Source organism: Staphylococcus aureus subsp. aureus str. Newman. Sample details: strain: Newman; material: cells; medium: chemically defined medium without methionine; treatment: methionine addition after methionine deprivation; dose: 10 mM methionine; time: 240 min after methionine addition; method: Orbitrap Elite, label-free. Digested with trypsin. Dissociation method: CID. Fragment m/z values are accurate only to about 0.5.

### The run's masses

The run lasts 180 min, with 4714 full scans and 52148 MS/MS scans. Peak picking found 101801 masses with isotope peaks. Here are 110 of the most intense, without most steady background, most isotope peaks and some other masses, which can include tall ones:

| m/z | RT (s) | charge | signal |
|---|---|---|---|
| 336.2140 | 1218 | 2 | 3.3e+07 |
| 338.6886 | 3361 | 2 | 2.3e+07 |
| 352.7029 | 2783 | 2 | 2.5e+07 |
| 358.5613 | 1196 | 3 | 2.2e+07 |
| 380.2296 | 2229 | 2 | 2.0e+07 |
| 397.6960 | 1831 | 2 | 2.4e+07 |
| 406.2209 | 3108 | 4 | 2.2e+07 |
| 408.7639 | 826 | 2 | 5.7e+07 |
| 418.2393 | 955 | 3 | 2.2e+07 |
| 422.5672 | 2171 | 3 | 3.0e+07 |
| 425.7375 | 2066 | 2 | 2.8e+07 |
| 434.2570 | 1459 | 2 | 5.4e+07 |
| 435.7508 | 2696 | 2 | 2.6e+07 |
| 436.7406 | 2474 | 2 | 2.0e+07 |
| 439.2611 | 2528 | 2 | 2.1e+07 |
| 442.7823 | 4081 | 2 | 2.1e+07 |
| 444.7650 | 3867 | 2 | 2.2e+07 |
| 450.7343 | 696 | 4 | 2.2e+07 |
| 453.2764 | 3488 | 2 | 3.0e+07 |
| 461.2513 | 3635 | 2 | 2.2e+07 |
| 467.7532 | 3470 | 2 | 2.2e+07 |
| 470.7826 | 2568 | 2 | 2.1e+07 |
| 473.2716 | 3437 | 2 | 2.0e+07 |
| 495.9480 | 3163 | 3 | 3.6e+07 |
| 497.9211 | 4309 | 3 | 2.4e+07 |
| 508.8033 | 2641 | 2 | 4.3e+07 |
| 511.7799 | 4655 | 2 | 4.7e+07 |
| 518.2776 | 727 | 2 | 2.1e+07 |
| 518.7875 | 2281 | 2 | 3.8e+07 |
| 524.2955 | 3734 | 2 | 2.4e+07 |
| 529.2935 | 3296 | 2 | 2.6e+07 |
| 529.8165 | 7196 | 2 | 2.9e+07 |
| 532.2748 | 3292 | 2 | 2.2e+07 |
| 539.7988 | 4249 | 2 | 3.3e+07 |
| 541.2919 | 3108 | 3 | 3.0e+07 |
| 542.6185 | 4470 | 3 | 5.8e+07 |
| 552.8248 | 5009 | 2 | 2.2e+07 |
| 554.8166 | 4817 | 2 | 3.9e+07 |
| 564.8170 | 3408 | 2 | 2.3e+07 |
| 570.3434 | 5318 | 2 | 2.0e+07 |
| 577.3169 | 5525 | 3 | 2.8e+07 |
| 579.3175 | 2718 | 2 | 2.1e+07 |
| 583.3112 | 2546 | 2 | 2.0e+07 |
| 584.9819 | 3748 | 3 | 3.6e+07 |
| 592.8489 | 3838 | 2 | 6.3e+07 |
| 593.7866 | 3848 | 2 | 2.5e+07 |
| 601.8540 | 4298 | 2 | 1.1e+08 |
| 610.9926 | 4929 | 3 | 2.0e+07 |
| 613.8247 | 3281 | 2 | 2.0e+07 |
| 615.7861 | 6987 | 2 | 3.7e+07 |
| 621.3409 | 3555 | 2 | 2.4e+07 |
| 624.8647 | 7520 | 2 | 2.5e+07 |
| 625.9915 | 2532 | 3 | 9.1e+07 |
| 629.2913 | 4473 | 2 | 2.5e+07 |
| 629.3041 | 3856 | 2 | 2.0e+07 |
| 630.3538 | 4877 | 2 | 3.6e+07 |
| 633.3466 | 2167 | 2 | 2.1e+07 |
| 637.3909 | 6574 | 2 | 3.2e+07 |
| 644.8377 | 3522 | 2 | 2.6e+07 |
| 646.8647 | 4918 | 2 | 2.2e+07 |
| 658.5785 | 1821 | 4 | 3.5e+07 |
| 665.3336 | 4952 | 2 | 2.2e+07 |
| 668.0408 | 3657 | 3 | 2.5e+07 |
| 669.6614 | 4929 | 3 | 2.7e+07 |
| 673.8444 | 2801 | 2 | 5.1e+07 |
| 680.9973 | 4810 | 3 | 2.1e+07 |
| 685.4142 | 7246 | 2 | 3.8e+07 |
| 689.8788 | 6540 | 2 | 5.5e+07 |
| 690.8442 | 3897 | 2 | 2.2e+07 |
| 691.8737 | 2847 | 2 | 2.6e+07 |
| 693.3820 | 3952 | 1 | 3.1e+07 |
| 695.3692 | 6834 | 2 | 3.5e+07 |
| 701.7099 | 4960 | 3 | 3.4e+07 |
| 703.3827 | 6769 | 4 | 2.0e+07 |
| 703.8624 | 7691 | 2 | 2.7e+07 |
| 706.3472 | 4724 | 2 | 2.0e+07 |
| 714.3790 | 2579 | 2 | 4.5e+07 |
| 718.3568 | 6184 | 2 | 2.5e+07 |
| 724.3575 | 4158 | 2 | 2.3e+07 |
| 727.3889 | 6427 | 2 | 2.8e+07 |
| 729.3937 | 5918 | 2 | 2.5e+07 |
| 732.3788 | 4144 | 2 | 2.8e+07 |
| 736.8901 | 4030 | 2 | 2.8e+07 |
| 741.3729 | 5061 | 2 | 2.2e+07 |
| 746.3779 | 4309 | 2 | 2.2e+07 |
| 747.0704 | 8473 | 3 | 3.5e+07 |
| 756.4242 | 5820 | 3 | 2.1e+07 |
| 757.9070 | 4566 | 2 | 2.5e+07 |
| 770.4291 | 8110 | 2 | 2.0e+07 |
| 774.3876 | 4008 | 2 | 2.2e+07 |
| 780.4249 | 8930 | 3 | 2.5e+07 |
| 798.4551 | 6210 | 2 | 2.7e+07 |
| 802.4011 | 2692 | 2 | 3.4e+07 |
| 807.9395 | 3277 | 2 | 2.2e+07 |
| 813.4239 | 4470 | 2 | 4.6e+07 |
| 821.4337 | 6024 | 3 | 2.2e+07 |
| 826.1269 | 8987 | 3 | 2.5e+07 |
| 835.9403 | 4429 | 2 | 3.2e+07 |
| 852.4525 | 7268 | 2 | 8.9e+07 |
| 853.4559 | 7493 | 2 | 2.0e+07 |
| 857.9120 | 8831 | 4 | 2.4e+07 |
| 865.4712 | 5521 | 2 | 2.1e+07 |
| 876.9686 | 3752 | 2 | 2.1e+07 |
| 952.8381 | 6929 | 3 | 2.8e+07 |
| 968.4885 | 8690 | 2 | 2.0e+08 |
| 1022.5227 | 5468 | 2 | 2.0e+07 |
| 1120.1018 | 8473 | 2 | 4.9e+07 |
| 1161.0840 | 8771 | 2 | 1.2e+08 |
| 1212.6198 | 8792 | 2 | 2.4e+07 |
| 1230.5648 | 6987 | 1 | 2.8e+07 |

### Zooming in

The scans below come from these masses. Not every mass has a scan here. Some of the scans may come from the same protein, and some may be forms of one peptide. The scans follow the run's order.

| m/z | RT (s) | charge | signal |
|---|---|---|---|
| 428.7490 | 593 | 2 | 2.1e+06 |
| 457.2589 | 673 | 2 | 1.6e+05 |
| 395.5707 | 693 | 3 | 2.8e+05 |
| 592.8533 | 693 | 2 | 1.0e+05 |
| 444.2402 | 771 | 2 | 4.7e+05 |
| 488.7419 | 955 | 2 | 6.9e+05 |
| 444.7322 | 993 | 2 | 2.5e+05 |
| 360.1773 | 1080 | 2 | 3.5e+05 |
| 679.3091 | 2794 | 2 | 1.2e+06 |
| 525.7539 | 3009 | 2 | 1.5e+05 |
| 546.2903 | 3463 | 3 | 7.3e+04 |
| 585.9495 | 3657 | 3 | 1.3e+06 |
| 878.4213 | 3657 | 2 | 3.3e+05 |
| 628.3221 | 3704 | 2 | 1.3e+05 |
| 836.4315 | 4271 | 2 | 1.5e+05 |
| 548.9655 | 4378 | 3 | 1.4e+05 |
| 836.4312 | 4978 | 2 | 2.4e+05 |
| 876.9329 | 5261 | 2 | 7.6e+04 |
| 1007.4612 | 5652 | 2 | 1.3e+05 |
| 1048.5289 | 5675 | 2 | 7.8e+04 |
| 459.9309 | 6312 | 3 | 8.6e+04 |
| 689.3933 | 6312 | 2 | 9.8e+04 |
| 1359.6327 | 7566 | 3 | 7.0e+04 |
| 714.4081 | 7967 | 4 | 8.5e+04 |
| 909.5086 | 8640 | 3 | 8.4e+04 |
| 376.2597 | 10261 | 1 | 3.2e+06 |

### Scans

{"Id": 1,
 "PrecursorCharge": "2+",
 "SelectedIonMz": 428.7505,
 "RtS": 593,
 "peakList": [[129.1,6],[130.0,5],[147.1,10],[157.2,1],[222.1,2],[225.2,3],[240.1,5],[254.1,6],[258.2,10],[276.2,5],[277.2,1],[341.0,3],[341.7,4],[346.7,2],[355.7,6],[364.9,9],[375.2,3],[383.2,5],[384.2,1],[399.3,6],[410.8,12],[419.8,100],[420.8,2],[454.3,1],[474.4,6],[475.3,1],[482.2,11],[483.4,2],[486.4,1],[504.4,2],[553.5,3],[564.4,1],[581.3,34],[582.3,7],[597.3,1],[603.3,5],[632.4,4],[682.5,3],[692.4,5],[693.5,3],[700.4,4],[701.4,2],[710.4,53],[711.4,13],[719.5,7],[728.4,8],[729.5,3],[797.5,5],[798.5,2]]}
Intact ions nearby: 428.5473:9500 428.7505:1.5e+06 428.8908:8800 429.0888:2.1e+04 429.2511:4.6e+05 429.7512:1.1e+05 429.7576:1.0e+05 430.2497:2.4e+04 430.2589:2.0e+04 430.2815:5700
Top candidate: RPEVVEK
Conf.: probable, 90%
Peak labels:
m/z 147.1: y1
m/z 254.1: b2
m/z 258.2: y2-H2O
m/z 276.2: y2
m/z 375.2: y3
m/z 383.2: b3
m/z 384.2: b3 iso1
m/z 419.8: parent-H2O²⁺
m/z 474.4: y4
m/z 475.3: y4 iso1
m/z 482.2: b4
m/z 483.4: b4 iso1
m/z 581.3: b5
m/z 582.3: b5 iso1
m/z 603.3: y5
m/z 692.4: b6-H2O
m/z 700.4: y6
m/z 701.4: y6 iso1
m/z 710.4: b6
m/z 711.4: b6 iso1

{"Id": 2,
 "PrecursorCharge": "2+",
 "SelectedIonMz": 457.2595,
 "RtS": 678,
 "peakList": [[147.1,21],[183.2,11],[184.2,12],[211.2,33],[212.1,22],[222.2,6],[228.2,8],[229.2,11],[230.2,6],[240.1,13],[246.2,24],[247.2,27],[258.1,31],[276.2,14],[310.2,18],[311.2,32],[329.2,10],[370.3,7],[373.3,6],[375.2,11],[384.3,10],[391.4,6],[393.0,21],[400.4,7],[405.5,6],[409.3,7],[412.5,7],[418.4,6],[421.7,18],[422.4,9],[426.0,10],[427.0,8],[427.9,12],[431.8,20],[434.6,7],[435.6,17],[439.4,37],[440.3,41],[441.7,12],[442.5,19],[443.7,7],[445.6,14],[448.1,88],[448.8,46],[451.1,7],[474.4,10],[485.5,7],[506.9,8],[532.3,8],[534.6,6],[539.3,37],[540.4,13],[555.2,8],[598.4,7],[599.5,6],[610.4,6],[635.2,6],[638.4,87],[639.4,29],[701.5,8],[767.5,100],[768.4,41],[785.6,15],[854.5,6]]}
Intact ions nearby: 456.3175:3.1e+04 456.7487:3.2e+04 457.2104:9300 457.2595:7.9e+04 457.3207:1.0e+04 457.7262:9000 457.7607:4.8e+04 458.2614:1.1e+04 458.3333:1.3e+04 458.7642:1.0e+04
Top candidate: [Carbamidomethyl]-RPEVVEK
Conf.: uncertain, 45%
Lower-ranked matches: RPE[Carbamidomethyl]VVEK (outside chance, 10%)
Peak labels, taking the likeliest candidate:
m/z 147.1: y1
m/z 276.2: y2
m/z 311.2: b2
m/z 375.2: y3
m/z 440.3: b3
m/z 448.1: parent-H2O²⁺
m/z 474.4: y4
m/z 539.3: b4
m/z 540.4: b4 iso1
m/z 610.4: a5
m/z 638.4: b5
m/z 639.4: b5 iso1
m/z 767.5: b6
m/z 768.4: b6 iso1

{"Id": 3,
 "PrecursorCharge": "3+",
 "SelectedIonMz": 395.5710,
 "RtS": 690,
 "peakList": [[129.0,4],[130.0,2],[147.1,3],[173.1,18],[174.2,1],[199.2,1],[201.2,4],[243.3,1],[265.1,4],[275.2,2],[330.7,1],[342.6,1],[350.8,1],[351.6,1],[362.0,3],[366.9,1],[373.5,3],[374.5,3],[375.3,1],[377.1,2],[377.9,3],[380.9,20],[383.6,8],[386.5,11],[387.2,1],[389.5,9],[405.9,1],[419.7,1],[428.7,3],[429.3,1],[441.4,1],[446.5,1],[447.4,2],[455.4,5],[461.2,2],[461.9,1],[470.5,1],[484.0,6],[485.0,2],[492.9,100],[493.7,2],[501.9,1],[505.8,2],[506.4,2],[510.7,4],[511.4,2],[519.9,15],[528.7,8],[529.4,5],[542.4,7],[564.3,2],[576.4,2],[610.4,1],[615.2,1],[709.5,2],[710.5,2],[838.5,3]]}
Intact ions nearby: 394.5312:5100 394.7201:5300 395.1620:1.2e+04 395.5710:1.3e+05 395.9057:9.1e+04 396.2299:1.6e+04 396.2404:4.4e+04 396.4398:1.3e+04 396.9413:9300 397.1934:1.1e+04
Top candidate: TVKRPEVVEK
Conf.: secure, 99%
Peak labels:
m/z 129.0: y1-H2O
m/z 147.1: y1
m/z 173.1: a2
m/z 201.2: b2
m/z 389.5: parent-H2O³⁺
m/z 428.7: y7²⁺
m/z 455.4: b8²⁺
m/z 492.9: y8²⁺
m/z 519.9: b9²⁺
m/z 542.4: y9²⁺
m/z 564.3: b5-H2O
m/z 838.5: y7-H2O

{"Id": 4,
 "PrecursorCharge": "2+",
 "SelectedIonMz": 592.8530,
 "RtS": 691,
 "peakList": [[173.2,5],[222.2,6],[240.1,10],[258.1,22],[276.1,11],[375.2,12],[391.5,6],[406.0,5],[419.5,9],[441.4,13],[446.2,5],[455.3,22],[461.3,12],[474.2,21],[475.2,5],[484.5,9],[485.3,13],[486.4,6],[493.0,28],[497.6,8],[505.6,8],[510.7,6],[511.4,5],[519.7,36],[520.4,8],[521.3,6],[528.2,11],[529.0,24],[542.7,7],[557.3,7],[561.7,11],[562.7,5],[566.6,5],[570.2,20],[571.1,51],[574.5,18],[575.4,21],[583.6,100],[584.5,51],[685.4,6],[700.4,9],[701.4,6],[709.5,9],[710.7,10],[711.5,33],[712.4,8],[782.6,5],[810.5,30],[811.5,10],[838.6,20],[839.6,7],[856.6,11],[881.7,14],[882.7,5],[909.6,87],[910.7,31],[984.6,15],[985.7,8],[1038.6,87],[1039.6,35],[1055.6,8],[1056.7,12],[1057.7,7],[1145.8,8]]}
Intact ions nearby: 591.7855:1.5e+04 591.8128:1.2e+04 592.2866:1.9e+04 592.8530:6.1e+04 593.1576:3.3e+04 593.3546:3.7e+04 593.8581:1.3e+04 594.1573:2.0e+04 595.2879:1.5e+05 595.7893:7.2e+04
Relative to scan 1, the neutral mass is about 328.20 Da heavier. The peaks in common include scan 1's y2, y3, y4 and y6. Shifted by that mass: scan 1's b3 to 711.5 (b6 here), b4 to 810.5 (b7 here), b5 to 909.6 (b8 here), b6 to 1038.6 (b9 here).
Top candidate: TVKRPEVVEK
Conf.: secure, 99%
Peak labels:
m/z 173.2: a2
m/z 258.1: y2-H2O
m/z 276.1: y2
m/z 375.2: y3
m/z 455.3: b8²⁺
m/z 474.2: y4
m/z 475.2: y4 iso1
m/z 485.3: b4
m/z 486.4: b4 iso1
m/z 493.0: y8²⁺
m/z 583.6: parent-H2O²⁺
m/z 700.4: y6
m/z 701.4: y6 iso1
m/z 711.5: b6
m/z 712.4: b6 iso1
m/z 810.5: b7
m/z 811.5: b7 iso1
m/z 838.6: y7-H2O
m/z 839.6: y7-H2O iso1
m/z 856.6: y7
m/z 909.6: b8
m/z 910.7: b8 iso1
m/z 984.6: y8
m/z 985.7: y8 iso1
m/z 1038.6: b9
m/z 1039.6: b9 iso1

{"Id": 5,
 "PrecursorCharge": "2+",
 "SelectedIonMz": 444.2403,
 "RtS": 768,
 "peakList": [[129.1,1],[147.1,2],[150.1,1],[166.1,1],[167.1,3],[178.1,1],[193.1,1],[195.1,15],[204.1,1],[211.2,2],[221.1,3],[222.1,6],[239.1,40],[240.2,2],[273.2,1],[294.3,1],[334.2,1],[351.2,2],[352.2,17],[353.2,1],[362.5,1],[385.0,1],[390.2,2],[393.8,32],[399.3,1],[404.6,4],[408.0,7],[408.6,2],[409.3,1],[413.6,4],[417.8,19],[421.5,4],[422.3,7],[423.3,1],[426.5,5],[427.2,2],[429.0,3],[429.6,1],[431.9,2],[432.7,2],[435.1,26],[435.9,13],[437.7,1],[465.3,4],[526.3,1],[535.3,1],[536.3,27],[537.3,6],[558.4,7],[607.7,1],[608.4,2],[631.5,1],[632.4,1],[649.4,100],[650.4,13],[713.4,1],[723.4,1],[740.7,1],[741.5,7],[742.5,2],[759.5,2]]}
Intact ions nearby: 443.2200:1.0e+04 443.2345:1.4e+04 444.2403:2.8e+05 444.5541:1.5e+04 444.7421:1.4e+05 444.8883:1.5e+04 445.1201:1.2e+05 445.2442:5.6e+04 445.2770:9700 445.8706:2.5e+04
Top candidate: THLANGFK
Conf.: secure, 99%
Peak labels:
m/z 211.2: a2
m/z 221.1: b2-H2O
m/z 239.1: b2
m/z 351.2: y3
m/z 352.2: b3
m/z 353.2: b3 iso1
m/z 393.8: y7²⁺
m/z 435.1: parent-H2O²⁺
m/z 465.3: y4
m/z 536.3: y5
m/z 537.3: b5
m/z 649.4: y6
m/z 650.4: y6 iso1
m/z 741.5: b7
m/z 742.5: b7 iso1

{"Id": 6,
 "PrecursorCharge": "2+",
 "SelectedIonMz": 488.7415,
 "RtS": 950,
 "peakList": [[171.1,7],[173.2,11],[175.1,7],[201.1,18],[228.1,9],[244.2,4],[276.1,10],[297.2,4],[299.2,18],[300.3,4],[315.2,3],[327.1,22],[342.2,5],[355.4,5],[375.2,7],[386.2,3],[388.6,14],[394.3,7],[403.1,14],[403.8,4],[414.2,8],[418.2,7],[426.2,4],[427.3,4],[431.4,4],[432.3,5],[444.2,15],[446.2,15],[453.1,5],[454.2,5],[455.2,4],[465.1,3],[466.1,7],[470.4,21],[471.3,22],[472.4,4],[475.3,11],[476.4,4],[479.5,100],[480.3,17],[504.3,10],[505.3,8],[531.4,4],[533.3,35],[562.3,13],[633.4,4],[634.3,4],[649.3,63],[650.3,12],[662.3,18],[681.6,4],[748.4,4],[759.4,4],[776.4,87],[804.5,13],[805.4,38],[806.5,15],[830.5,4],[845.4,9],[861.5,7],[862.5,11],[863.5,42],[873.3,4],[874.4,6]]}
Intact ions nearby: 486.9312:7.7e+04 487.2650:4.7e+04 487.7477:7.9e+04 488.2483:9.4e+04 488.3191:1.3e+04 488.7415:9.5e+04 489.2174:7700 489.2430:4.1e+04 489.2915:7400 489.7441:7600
Top candidate: ISNESPMAK
Conf.: secure, 99%
Peak labels:
m/z 173.2: a2
m/z 201.1: b2
m/z 297.2: b3-H2O
m/z 315.2: b3
m/z 388.6: y7²⁺
m/z 426.2: b4-H2O
m/z 427.3: b4-NH3
m/z 432.3: y8²⁺
m/z 444.2: b4
m/z 446.2: y4
m/z 479.5: parent-H2O²⁺
m/z 531.4: b5
m/z 533.3: y5
m/z 662.3: y6
m/z 776.4: y7
m/z 830.5: b8
m/z 845.4: y8-H2O
m/z 863.5: y8

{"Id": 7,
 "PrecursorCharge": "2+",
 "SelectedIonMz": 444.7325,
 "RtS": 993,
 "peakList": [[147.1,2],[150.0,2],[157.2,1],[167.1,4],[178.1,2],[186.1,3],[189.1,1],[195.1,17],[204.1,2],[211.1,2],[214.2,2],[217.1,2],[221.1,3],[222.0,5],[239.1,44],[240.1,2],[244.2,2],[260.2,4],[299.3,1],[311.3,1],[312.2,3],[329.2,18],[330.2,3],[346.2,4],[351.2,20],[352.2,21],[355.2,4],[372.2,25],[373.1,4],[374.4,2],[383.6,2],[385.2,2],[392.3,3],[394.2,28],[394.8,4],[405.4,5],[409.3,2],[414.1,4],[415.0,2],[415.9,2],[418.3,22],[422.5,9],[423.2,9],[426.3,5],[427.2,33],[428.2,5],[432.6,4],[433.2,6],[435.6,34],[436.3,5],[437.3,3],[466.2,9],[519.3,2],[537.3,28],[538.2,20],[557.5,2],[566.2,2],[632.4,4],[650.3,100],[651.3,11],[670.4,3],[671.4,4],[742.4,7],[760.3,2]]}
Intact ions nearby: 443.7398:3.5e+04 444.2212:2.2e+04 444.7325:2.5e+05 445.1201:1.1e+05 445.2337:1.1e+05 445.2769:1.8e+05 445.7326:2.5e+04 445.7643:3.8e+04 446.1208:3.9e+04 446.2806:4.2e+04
Relative to scan 5, this peptide measures about 0.98 Da heavier. Recurring here: that scan's b2, b3, y3 and y7²⁺.
Top candidate: THLAN[Deamidated]GFK
Conf.: secure, 99%
Peak labels:
m/z 147.1: y1
m/z 211.1: a2
m/z 221.1: b2-H2O
m/z 239.1: b2
m/z 351.2: y3
m/z 352.2: b3
m/z 394.2: y7²⁺
m/z 423.2: b4
m/z 435.6: parent-H2O²⁺
m/z 466.2: y4
m/z 537.3: y5
m/z 650.3: y6
m/z 651.3: y6 iso1
m/z 742.4: b7

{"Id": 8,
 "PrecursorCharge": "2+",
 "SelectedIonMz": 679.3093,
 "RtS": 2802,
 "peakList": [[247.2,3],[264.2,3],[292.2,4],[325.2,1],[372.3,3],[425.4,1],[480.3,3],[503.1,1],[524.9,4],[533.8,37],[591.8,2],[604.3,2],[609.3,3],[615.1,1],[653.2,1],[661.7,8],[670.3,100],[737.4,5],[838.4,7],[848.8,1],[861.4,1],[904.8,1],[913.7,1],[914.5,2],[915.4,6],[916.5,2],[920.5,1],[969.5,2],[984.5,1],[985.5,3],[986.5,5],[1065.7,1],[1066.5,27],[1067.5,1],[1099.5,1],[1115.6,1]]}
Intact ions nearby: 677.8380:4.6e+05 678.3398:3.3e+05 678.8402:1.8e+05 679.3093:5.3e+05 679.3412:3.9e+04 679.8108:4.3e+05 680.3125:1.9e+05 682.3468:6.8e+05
Top candidate: QYPMTQEGFEK
Conf.: secure, 99%
Peak labels:
m/z 264.2: a2
m/z 292.2: b2
m/z 372.3: b3-NH3
m/z 480.3: y4
m/z 524.9: y9-H2O²⁺
m/z 533.8: y9²⁺
m/z 609.3: y5
m/z 670.3: parent-H2O²⁺
m/z 737.4: y6
m/z 838.4: y7
m/z 1066.5: y9
m/z 1067.5: y9 iso1

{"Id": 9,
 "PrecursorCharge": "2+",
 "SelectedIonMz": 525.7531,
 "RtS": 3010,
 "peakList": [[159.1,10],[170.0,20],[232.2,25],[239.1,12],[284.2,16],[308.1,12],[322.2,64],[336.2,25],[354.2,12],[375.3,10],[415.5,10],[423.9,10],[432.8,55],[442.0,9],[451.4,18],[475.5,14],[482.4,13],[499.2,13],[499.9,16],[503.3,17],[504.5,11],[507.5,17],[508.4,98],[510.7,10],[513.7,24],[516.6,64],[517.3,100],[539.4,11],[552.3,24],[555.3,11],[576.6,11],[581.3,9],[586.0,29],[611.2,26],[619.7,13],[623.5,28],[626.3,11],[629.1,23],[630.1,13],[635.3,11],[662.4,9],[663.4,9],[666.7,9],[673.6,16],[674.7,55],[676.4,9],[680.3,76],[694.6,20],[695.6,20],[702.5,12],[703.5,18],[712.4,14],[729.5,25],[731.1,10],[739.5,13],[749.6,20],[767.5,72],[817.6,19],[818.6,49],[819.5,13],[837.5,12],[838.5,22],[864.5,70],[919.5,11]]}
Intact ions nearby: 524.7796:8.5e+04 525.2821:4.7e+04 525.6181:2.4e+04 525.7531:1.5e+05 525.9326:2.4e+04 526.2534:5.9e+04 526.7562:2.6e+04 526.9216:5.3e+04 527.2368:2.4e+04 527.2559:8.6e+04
Top candidate: WPSQTEFR
Conf.: secure, 99%
Peak labels:
m/z 284.2: b2
m/z 322.2: y2
m/z 432.8: y7²⁺
m/z 451.4: y3
m/z 516.6: parent-H2O²⁺
m/z 552.3: y4
m/z 662.4: y5-H2O
m/z 680.3: y5
m/z 712.4: b6-NH3
m/z 767.5: y6
m/z 864.5: y7

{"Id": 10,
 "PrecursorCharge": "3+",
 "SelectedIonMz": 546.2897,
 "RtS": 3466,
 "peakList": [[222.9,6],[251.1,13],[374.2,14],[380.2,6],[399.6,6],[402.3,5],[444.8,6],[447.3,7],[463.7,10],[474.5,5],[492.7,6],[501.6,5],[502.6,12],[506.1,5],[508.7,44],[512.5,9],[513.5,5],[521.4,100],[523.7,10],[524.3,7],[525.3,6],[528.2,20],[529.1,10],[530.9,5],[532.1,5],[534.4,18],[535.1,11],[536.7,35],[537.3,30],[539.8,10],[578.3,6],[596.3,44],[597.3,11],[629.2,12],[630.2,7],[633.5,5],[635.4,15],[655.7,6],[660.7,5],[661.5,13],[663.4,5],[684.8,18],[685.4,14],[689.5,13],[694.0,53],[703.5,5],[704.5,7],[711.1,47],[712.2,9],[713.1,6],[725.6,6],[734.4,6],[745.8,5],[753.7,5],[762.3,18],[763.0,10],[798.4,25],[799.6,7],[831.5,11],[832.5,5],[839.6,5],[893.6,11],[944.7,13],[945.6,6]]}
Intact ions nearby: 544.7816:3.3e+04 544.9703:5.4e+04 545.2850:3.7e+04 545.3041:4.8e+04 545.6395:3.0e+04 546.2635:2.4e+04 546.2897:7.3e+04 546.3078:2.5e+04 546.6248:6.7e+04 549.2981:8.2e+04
Top candidate: IHETDDKYVYLLK
Conf.: secure, 99%
Peak labels:
m/z 251.1: b2
m/z 380.2: b3
m/z 399.6: y6²⁺
m/z 463.7: y7²⁺
m/z 508.7: y12³⁺
m/z 512.5: y8-H2O²⁺
m/z 521.4: y8²⁺
m/z 578.3: b5-H2O
m/z 596.3: b5
m/z 597.3: b5 iso1
m/z 629.2: y10²⁺
m/z 635.4: y5
m/z 689.5: b11²⁺
m/z 694.0: y11²⁺
m/z 711.1: b6
m/z 712.2: b6 iso1
m/z 762.3: y12²⁺
m/z 798.4: y6
m/z 799.6: y6 iso1

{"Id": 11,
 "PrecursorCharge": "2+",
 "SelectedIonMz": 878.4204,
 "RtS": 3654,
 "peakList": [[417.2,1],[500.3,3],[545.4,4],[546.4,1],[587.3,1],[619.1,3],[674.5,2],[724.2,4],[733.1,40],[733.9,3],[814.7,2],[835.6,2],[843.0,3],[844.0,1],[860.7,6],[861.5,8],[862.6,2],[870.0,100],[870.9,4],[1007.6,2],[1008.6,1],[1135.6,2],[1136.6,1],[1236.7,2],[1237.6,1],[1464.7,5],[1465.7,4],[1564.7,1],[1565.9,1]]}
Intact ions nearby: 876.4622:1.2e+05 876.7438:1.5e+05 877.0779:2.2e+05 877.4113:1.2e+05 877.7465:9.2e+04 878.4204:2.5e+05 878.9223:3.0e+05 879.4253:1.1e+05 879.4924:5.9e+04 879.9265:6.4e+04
Compared with scan 8, the neutral mass is about 398.22 Da heavier. Moved by the same mass, divided by the ion's charge: that scan's y5 to 1007.6 (y8 here), y9 to 1464.7 (y12 here), y9²⁺ to 733.1 (y12²⁺ here).
Top candidate: QYPMTQEGFEKLER
Conf.: secure, 99%
Peak labels:
m/z 545.4: y4
m/z 546.4: y4 iso1
m/z 619.1: y10²⁺
m/z 674.5: y5
m/z 733.1: y12²⁺
m/z 860.7: y7-H2O
m/z 1007.6: y8
m/z 1008.6: y8 iso1
m/z 1464.7: y12
m/z 1465.7: y12 iso1
m/z 1564.7: b13-NH3
m/z 1565.9: b13-NH3 iso1

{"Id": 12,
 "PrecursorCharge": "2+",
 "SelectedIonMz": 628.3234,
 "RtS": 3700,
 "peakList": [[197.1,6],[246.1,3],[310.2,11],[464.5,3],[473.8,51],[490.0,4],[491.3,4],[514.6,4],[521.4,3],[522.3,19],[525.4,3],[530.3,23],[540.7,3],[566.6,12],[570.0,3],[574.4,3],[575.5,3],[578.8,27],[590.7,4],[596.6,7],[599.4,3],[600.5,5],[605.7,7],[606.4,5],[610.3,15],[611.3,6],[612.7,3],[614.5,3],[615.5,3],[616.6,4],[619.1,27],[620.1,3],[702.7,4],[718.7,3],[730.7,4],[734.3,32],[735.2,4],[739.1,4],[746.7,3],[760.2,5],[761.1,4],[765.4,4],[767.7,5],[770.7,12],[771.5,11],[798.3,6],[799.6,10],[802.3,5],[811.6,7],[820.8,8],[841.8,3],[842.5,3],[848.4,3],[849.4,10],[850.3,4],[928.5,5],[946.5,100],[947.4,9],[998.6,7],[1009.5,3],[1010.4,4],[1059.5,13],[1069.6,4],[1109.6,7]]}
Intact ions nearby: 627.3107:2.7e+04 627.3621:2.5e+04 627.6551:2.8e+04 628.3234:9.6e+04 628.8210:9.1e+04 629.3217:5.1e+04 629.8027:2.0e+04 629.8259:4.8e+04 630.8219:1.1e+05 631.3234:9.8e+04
Top candidate: VPLPN[Deamidated]GGEMNVK
Conf.: secure, 99%
Peak labels:
m/z 197.1: b2
m/z 246.1: y2
m/z 310.2: b3
m/z 473.8: y9²⁺
m/z 491.3: y4
m/z 522.3: b5
m/z 530.3: y10²⁺
m/z 578.8: y11²⁺
m/z 619.1: parent-H2O²⁺
m/z 734.3: y7
m/z 735.2: y7 iso1
m/z 765.4: b8
m/z 849.4: y8
m/z 850.3: y8 iso1
m/z 928.5: y9-H2O
m/z 946.5: y9
m/z 947.4: y9 iso1
m/z 1010.4: b10
m/z 1059.5: y10
m/z 1109.6: b11

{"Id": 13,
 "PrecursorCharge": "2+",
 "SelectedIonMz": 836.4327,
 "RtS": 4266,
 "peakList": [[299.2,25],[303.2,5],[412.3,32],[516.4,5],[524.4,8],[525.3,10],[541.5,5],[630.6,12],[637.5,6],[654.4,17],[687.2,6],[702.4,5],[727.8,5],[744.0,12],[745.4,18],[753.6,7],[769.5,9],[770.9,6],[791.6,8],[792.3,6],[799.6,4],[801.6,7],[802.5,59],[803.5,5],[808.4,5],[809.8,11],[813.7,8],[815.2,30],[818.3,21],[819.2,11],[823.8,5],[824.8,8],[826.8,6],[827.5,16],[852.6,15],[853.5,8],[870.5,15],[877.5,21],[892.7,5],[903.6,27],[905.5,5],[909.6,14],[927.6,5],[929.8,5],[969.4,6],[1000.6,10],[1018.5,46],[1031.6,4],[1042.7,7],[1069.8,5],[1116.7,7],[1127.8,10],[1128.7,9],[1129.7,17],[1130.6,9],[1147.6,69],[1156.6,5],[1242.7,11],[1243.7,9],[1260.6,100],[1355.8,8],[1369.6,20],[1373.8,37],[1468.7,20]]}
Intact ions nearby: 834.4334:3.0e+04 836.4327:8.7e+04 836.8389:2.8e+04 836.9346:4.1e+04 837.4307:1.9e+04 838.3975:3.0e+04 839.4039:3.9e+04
Top candidate: no confident match

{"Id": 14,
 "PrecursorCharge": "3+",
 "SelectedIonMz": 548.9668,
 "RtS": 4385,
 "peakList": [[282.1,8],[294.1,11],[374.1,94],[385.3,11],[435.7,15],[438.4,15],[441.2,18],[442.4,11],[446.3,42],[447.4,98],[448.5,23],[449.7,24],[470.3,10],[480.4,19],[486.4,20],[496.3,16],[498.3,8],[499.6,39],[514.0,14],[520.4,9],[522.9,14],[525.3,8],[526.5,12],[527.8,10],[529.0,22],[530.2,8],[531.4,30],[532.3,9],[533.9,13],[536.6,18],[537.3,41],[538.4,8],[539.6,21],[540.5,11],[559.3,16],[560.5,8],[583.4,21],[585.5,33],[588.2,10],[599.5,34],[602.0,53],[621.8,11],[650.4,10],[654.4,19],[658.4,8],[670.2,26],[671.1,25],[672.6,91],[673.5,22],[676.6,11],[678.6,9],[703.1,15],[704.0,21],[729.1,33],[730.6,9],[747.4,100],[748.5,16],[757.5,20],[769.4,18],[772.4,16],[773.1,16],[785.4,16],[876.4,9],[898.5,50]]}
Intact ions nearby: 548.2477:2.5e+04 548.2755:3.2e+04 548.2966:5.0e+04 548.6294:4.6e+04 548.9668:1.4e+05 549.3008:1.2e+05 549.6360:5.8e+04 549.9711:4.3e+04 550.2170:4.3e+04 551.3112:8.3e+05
Top candidate: VKEILADEPINEFK
Conf.: secure, 99%
Peak labels:
m/z 294.1: y2
m/z 385.3: b7²⁺
m/z 470.3: b4
m/z 496.3: y8²⁺
m/z 498.3: b9²⁺
m/z 537.3: y4
m/z 538.4: y4 iso1
m/z 583.4: b5
m/z 650.4: y5
m/z 654.4: b6
m/z 676.6: b12²⁺
m/z 747.4: y6
m/z 748.5: y6 iso1
m/z 769.4: b7
m/z 876.4: y7
m/z 898.5: b8

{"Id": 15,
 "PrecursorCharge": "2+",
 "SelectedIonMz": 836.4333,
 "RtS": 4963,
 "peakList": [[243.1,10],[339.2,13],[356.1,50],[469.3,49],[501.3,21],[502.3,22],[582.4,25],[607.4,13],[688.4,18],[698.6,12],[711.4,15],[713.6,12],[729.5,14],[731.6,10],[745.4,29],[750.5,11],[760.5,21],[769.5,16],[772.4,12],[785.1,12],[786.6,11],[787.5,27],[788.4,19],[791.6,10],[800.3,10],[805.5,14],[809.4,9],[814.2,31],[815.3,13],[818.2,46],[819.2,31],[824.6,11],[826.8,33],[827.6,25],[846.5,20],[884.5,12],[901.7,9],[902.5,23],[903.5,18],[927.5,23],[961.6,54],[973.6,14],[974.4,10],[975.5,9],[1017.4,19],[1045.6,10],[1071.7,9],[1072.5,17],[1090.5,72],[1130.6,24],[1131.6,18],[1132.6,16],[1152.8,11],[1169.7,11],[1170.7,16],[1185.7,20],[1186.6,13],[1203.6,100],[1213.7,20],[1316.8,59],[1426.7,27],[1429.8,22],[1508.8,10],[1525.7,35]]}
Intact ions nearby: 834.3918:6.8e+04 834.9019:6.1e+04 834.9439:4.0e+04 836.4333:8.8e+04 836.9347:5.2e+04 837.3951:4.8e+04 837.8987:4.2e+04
Top candidate: [Carbamidomethyl]-NALIIEDTGDNNVVK
Conf.: probable, 90%
Peak labels:
m/z 243.1: b2
m/z 339.2: b3-NH3
m/z 356.1: b3
m/z 469.3: b4
m/z 582.4: b5
m/z 688.4: y6
m/z 711.4: b6
m/z 745.4: y7
m/z 809.4: b7-NH3
m/z 846.5: y8
m/z 927.5: b8
m/z 961.6: y9
m/z 1072.5: y10-H2O
m/z 1090.5: y10
m/z 1185.7: y11-H2O or a11
m/z 1203.6: y11
m/z 1213.7: b11
m/z 1316.8: y12
m/z 1426.7: b13
m/z 1429.8: y13
m/z 1508.8: b14-NH3
m/z 1525.7: b14

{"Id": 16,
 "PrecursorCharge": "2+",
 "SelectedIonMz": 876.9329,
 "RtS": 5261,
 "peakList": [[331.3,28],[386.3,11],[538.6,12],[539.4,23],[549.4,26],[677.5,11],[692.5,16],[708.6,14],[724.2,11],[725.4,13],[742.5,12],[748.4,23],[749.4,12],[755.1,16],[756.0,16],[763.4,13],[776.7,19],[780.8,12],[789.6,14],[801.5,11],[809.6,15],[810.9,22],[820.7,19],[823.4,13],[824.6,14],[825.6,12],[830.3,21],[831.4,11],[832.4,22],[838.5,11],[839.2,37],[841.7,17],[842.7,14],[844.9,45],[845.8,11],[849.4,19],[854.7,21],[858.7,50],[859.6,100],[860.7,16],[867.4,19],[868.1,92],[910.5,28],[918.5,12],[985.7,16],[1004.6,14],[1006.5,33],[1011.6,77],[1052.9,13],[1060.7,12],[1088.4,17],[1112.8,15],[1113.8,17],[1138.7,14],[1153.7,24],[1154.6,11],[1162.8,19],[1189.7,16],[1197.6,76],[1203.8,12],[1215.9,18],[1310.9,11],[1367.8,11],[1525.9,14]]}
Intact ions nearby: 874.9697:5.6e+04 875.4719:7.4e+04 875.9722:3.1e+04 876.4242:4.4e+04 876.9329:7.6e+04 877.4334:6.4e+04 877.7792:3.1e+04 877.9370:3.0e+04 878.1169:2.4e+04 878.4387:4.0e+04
Top candidate: QVTNLWTSDELQYR
Conf.: secure, 99%
Peak labels:
m/z 539.4: b5-NH3
m/z 708.6: y5
m/z 725.4: b6-NH3
m/z 742.5: b6
m/z 763.4: y12²⁺
m/z 823.4: y6
m/z 868.1: parent-H2O²⁺
m/z 910.5: y7
m/z 1011.6: y8
m/z 1197.6: y9
m/z 1310.9: y10
m/z 1525.9: y12

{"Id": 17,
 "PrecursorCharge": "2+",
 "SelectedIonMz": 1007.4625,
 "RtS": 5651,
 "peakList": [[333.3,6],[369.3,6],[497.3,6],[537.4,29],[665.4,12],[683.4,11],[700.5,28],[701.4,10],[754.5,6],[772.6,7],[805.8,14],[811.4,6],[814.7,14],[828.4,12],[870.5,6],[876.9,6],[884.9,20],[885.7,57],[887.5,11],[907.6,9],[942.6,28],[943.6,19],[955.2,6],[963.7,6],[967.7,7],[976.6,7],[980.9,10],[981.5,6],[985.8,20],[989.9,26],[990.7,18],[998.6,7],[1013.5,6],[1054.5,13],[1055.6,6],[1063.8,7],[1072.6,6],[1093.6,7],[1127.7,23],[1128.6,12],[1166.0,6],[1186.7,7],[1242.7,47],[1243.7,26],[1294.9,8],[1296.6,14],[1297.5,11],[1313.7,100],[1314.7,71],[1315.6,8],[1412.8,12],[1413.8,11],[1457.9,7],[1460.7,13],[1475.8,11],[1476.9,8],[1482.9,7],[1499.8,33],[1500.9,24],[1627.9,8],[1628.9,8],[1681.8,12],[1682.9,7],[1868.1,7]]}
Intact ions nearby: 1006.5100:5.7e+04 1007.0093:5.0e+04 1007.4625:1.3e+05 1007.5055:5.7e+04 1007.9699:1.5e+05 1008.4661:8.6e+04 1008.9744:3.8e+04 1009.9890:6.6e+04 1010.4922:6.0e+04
Top candidate: EASVQSVADNANQYGFWK
Conf.: probable, 90%
Peak labels:
m/z 333.3: y2
m/z 369.3: b4-H2O
m/z 497.3: b5-H2O
m/z 537.4: y4
m/z 683.4: b7-H2O or y5-NH3
m/z 700.5: y5
m/z 754.5: b8-H2O
m/z 772.6: b8
m/z 811.4: y6-NH3
m/z 814.7: y14²⁺
m/z 828.4: y6
m/z 870.5: b9-NH3
m/z 887.5: b9
m/z 907.6: y16²⁺
m/z 942.6: y7
m/z 943.6: y7 iso1
m/z 998.6: parent-H2O²⁺
m/z 1013.5: y8
m/z 1054.5: b11-H2O
m/z 1072.6: b11
m/z 1127.7: y9
m/z 1128.6: y9 iso1
m/z 1186.7: b12
m/z 1242.7: y10
m/z 1243.7: y10 iso1
m/z 1313.7: y11
m/z 1412.8: y12
m/z 1413.8: y12 iso1
m/z 1460.7: b14-NH3
m/z 1482.9: y13-NH3
m/z 1499.8: y13
m/z 1500.9: y13 iso1
m/z 1627.9: y14
m/z 1628.9: y14 iso1
m/z 1681.8: b16
m/z 1682.9: b16 iso1

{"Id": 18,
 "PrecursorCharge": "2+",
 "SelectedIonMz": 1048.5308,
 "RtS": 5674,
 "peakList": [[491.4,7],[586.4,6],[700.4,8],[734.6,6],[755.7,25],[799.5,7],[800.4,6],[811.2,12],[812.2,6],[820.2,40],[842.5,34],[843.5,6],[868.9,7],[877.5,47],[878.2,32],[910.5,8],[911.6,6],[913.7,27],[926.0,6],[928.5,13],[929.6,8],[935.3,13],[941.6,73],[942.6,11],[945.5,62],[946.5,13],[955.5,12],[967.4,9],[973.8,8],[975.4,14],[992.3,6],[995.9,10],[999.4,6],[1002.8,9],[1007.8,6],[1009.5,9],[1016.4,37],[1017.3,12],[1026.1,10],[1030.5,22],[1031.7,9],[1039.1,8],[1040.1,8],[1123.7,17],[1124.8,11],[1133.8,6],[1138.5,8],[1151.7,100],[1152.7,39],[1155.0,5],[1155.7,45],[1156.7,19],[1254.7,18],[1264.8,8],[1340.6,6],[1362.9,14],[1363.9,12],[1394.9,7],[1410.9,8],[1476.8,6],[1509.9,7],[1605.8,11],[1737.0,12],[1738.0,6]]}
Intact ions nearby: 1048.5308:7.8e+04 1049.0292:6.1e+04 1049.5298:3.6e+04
Relative to scan 12, the neutral mass is about 840.41 Da heavier. The peaks in common include scan 12's y4 and y7. Moved by the same mass: that scan's b5 to 1362.9 (b12 here), b8 to 1605.8 (b15 here).
Top candidate: [Carbamidomethyl]-GLDDEVRVPLPNGGEMNVK
Conf.: favoured, 65%
Peak labels:
m/z 491.4: y4
m/z 734.6: y7
m/z 755.7: y14²⁺
m/z 811.2: y15-H2O²⁺
m/z 820.2: y15²⁺
m/z 842.5: b7
m/z 843.5: b7 iso1
m/z 877.5: y16²⁺
m/z 913.7: a8
m/z 928.5: y9-NH3
m/z 929.6: y9-NH3 iso1
m/z 935.3: y17²⁺
m/z 941.6: b8
m/z 942.6: b8 iso1
m/z 945.5: y9
m/z 946.5: y9 iso1
m/z 1123.7: a10
m/z 1133.8: b10-H2O
m/z 1151.7: b10
m/z 1152.7: b10 iso1
m/z 1155.7: y11
m/z 1156.7: y11 iso1
m/z 1254.7: y12
m/z 1362.9: b12
m/z 1363.9: b12 iso1
m/z 1410.9: y13
m/z 1476.8: b14
m/z 1509.9: y14
m/z 1605.8: b15
m/z 1737.0: b16 or y16-NH3

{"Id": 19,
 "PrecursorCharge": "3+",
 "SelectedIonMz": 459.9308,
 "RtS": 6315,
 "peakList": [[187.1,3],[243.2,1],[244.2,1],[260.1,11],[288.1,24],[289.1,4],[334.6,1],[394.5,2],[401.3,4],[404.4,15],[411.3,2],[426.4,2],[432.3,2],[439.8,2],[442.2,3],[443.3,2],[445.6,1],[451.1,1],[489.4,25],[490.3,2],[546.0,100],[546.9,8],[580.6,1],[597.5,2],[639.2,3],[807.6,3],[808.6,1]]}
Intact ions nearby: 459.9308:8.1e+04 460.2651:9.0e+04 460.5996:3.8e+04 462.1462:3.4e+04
Top candidate: TWIGIPLWVHR
Conf.: secure, 99%
Peak labels:
m/z 260.1: a2
m/z 288.1: b2
m/z 401.3: b3
m/z 404.4: y6²⁺
m/z 411.3: y3
m/z 489.4: y8²⁺
m/z 546.0: y9²⁺
m/z 639.2: y10²⁺
m/z 807.6: y6
m/z 808.6: y6 iso1

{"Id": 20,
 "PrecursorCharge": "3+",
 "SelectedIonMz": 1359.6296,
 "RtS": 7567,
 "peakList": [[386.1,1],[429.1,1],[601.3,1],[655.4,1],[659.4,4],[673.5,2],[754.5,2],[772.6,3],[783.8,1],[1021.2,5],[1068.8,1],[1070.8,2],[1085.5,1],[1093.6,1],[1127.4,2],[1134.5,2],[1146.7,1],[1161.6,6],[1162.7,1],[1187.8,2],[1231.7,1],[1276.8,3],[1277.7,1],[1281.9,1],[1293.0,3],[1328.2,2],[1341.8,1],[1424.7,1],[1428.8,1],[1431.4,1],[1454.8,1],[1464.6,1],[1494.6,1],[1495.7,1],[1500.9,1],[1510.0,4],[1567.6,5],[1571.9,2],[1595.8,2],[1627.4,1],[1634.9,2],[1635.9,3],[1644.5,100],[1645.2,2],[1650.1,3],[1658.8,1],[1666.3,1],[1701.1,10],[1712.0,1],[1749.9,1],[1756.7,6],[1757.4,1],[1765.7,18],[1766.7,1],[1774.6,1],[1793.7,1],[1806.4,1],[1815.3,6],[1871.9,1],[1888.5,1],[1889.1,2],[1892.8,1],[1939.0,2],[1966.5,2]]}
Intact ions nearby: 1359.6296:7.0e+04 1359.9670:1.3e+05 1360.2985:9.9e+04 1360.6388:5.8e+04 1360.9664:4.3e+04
Top candidate: TVTFVELPGDEEESYQIVGSAESDAFN[Deamidated]GKISNESPMAK
Conf.: favoured, 70%
Lower-ranked matches: TVTFVELPGDEEESYQIVGSAESDAFNGKISN[Deamidated]ESPMAK (outside chance, 10%)
Peak labels, taking the likeliest candidate:
m/z 772.6: b7-H2O
m/z 1021.2: y20²⁺
m/z 1070.8: y21²⁺
m/z 1127.4: y22²⁺
m/z 1161.6: y11
m/z 1162.7: y11 iso1
m/z 1276.8: y12
m/z 1277.7: y12 iso1
m/z 1293.0: y36³⁺
m/z 1510.0: y28²⁺
m/z 1567.6: y29²⁺
m/z 1644.5: y31²⁺
m/z 1701.1: y32²⁺
m/z 1765.7: y33²⁺
m/z 1815.3: y34²⁺

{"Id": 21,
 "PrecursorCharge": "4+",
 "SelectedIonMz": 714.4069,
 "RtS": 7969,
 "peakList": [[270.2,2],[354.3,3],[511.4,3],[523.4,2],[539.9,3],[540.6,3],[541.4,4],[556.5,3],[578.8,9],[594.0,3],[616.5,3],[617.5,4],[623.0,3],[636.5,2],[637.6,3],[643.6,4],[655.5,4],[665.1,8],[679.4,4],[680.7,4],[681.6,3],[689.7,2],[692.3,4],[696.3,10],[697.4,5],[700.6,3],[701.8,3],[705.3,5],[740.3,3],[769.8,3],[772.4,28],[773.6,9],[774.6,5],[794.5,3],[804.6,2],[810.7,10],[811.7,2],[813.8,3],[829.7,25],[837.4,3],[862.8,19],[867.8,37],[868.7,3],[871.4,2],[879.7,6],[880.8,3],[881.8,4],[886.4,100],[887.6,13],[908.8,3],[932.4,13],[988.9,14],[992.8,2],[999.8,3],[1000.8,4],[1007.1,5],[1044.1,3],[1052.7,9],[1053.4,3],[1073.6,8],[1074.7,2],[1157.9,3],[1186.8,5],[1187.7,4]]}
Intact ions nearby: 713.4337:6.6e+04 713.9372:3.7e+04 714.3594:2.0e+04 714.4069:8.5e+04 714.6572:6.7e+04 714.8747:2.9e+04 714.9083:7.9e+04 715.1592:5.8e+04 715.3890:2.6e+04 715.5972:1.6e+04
Top candidate: VVAVGDPIQIEPVVTLESHLIDNIRK
Conf.: probable, 90%
Peak labels:
m/z 270.2: b3
m/z 541.4: b6
m/z 578.8: y15³⁺
m/z 696.3: y18-H2O³⁺
m/z 772.4: y20³⁺
m/z 810.7: y21³⁺ or y14-NH3²⁺
m/z 829.7: y22³⁺
m/z 862.8: y23³⁺
m/z 867.8: y15²⁺
m/z 886.4: y24³⁺
m/z 932.4: y16²⁺
m/z 988.9: y17²⁺
m/z 1052.7: y18²⁺

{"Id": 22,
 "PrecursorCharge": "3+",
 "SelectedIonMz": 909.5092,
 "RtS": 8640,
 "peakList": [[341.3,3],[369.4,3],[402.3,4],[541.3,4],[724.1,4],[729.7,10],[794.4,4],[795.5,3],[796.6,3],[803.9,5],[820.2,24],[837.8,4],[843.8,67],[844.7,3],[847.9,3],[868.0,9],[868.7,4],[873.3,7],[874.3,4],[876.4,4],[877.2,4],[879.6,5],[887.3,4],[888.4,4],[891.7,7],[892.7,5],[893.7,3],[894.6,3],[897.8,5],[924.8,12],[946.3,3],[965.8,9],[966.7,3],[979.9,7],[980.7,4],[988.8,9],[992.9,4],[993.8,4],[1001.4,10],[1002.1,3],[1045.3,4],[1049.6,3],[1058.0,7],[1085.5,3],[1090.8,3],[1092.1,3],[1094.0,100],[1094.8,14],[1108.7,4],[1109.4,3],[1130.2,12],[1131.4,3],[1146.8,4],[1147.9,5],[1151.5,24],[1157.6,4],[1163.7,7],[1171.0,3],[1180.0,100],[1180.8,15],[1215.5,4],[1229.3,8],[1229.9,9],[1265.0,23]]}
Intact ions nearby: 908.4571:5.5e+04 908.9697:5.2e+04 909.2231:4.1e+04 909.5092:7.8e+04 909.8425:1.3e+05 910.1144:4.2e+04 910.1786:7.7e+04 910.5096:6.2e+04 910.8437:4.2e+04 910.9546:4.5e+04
Against scan 21, this peptide measures about 128.09 Da lighter. The peaks in common include scan 21's b6. Shifted by that mass, divided by the ion's charge: that scan's y16²⁺ to 868.0 (y15²⁺ here), y17²⁺ to 924.8 (y16²⁺ here), y18²⁺ to 988.8 (y17²⁺ here), y20³⁺ to 729.7 (y19³⁺ here), y23³⁺ to 820.2 (y22³⁺ here).
Top candidate: VVAVGDPIQIEPVVTLESHLIDNIR
Conf.: probable, 90%
Peak labels:
m/z 369.4: b4
m/z 402.3: y3
m/z 541.3: b6
m/z 729.7: y19³⁺
m/z 820.2: y22³⁺
m/z 843.8: y23³⁺
m/z 868.0: y15²⁺
m/z 879.6: b9
m/z 924.8: y16²⁺
m/z 988.8: y17²⁺
m/z 1045.3: y18²⁺
m/z 1094.0: y19²⁺
m/z 1151.5: y20²⁺
m/z 1180.0: y21²⁺
m/z 1229.3: y22²⁺
m/z 1265.0: y23²⁺

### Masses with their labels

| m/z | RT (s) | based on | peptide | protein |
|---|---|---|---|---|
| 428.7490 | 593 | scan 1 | RPEVVEK | greA |
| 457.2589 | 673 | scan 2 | [Carbamidomethyl]-RPEVVEK (only a guess) | greA, if the peptide is right |
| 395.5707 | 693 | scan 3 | TVKRPEVVEK | greA |
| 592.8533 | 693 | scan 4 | TVKRPEVVEK | greA |
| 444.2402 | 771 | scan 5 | THLANGFK | Lytic regulatory protein (A0A0H3KE71) |
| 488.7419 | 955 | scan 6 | ISNESPMAK | greA |
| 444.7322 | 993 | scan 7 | THLAN[Deamidated]GFK | Lytic regulatory protein (A0A0H3KE71) |
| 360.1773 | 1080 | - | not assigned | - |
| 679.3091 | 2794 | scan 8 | QYPMTQEGFEK | greA |
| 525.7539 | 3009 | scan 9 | WPSQTEFR | Uncharacterized protein (A0A0H3K673) |
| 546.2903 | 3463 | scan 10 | IHETDDKYVYLLK | Uncharacterized protein (A0A0H3K673) |
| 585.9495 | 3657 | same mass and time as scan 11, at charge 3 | QYPMTQEGFEKLER | greA |
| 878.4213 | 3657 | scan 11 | QYPMTQEGFEKLER | greA |
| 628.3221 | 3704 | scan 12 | VPLPN[Deamidated]GGEMNVK | greA |
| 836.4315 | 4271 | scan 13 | not assigned | - |
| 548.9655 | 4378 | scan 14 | VKEILADEPINEFK | Uncharacterized protein (A0A0H3K673) |
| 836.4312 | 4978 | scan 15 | [Carbamidomethyl]-NALIIEDTGDNNVVK | greA |
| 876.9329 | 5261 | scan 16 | QVTNLWTSDELQYR | Uncharacterized protein (A0A0H3K673) |
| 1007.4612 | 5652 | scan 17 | EASVQSVADNANQYGFWK | Uncharacterized protein (A0A0H3K673) |
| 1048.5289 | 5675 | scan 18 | [Carbamidomethyl]-GLDDEVRVPLPNGGEMNVK (uncertain) | greA, if the peptide is right |
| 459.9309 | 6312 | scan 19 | TWIGIPLWVHR | Uncharacterized protein (A0A0H3K673) |
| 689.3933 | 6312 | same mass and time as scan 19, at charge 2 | TWIGIPLWVHR | Uncharacterized protein (A0A0H3K673) |
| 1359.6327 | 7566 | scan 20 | TVTFVELPGDEEESYQIVGSAESDAFN[Deamidated]GKISNESPMAK (uncertain) | greA, if the peptide is right |
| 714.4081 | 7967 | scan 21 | VVAVGDPIQIEPVVTLESHLIDNIRK | Uncharacterized protein (A0A0H3K673) |
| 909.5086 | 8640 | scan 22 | VVAVGDPIQIEPVVTLESHLIDNIR | Uncharacterized protein (A0A0H3K673) |
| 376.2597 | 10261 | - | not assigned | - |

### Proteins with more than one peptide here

- Scans 1, 3, 4, 6, 8, 11, 12 and 15: 7 peptides of Transcription elongation factor GreA (greA, A6QHF1). These scans cover residues 6-19, 26-35, 74-88, 121-129 and 142-153 of its 158 residues. Scans 2, 18 and 20 may belong here too.
- Scans 9, 10, 14, 16, 17, 19, 21 and 22: 8 peptides of Uncharacterized protein (NWMN_0039, A0A0H3K673). These scans cover residues 161-174, 271-278, 342-354, 672-685, 788-813, 825-842 and 852-862 of its 1050 residues.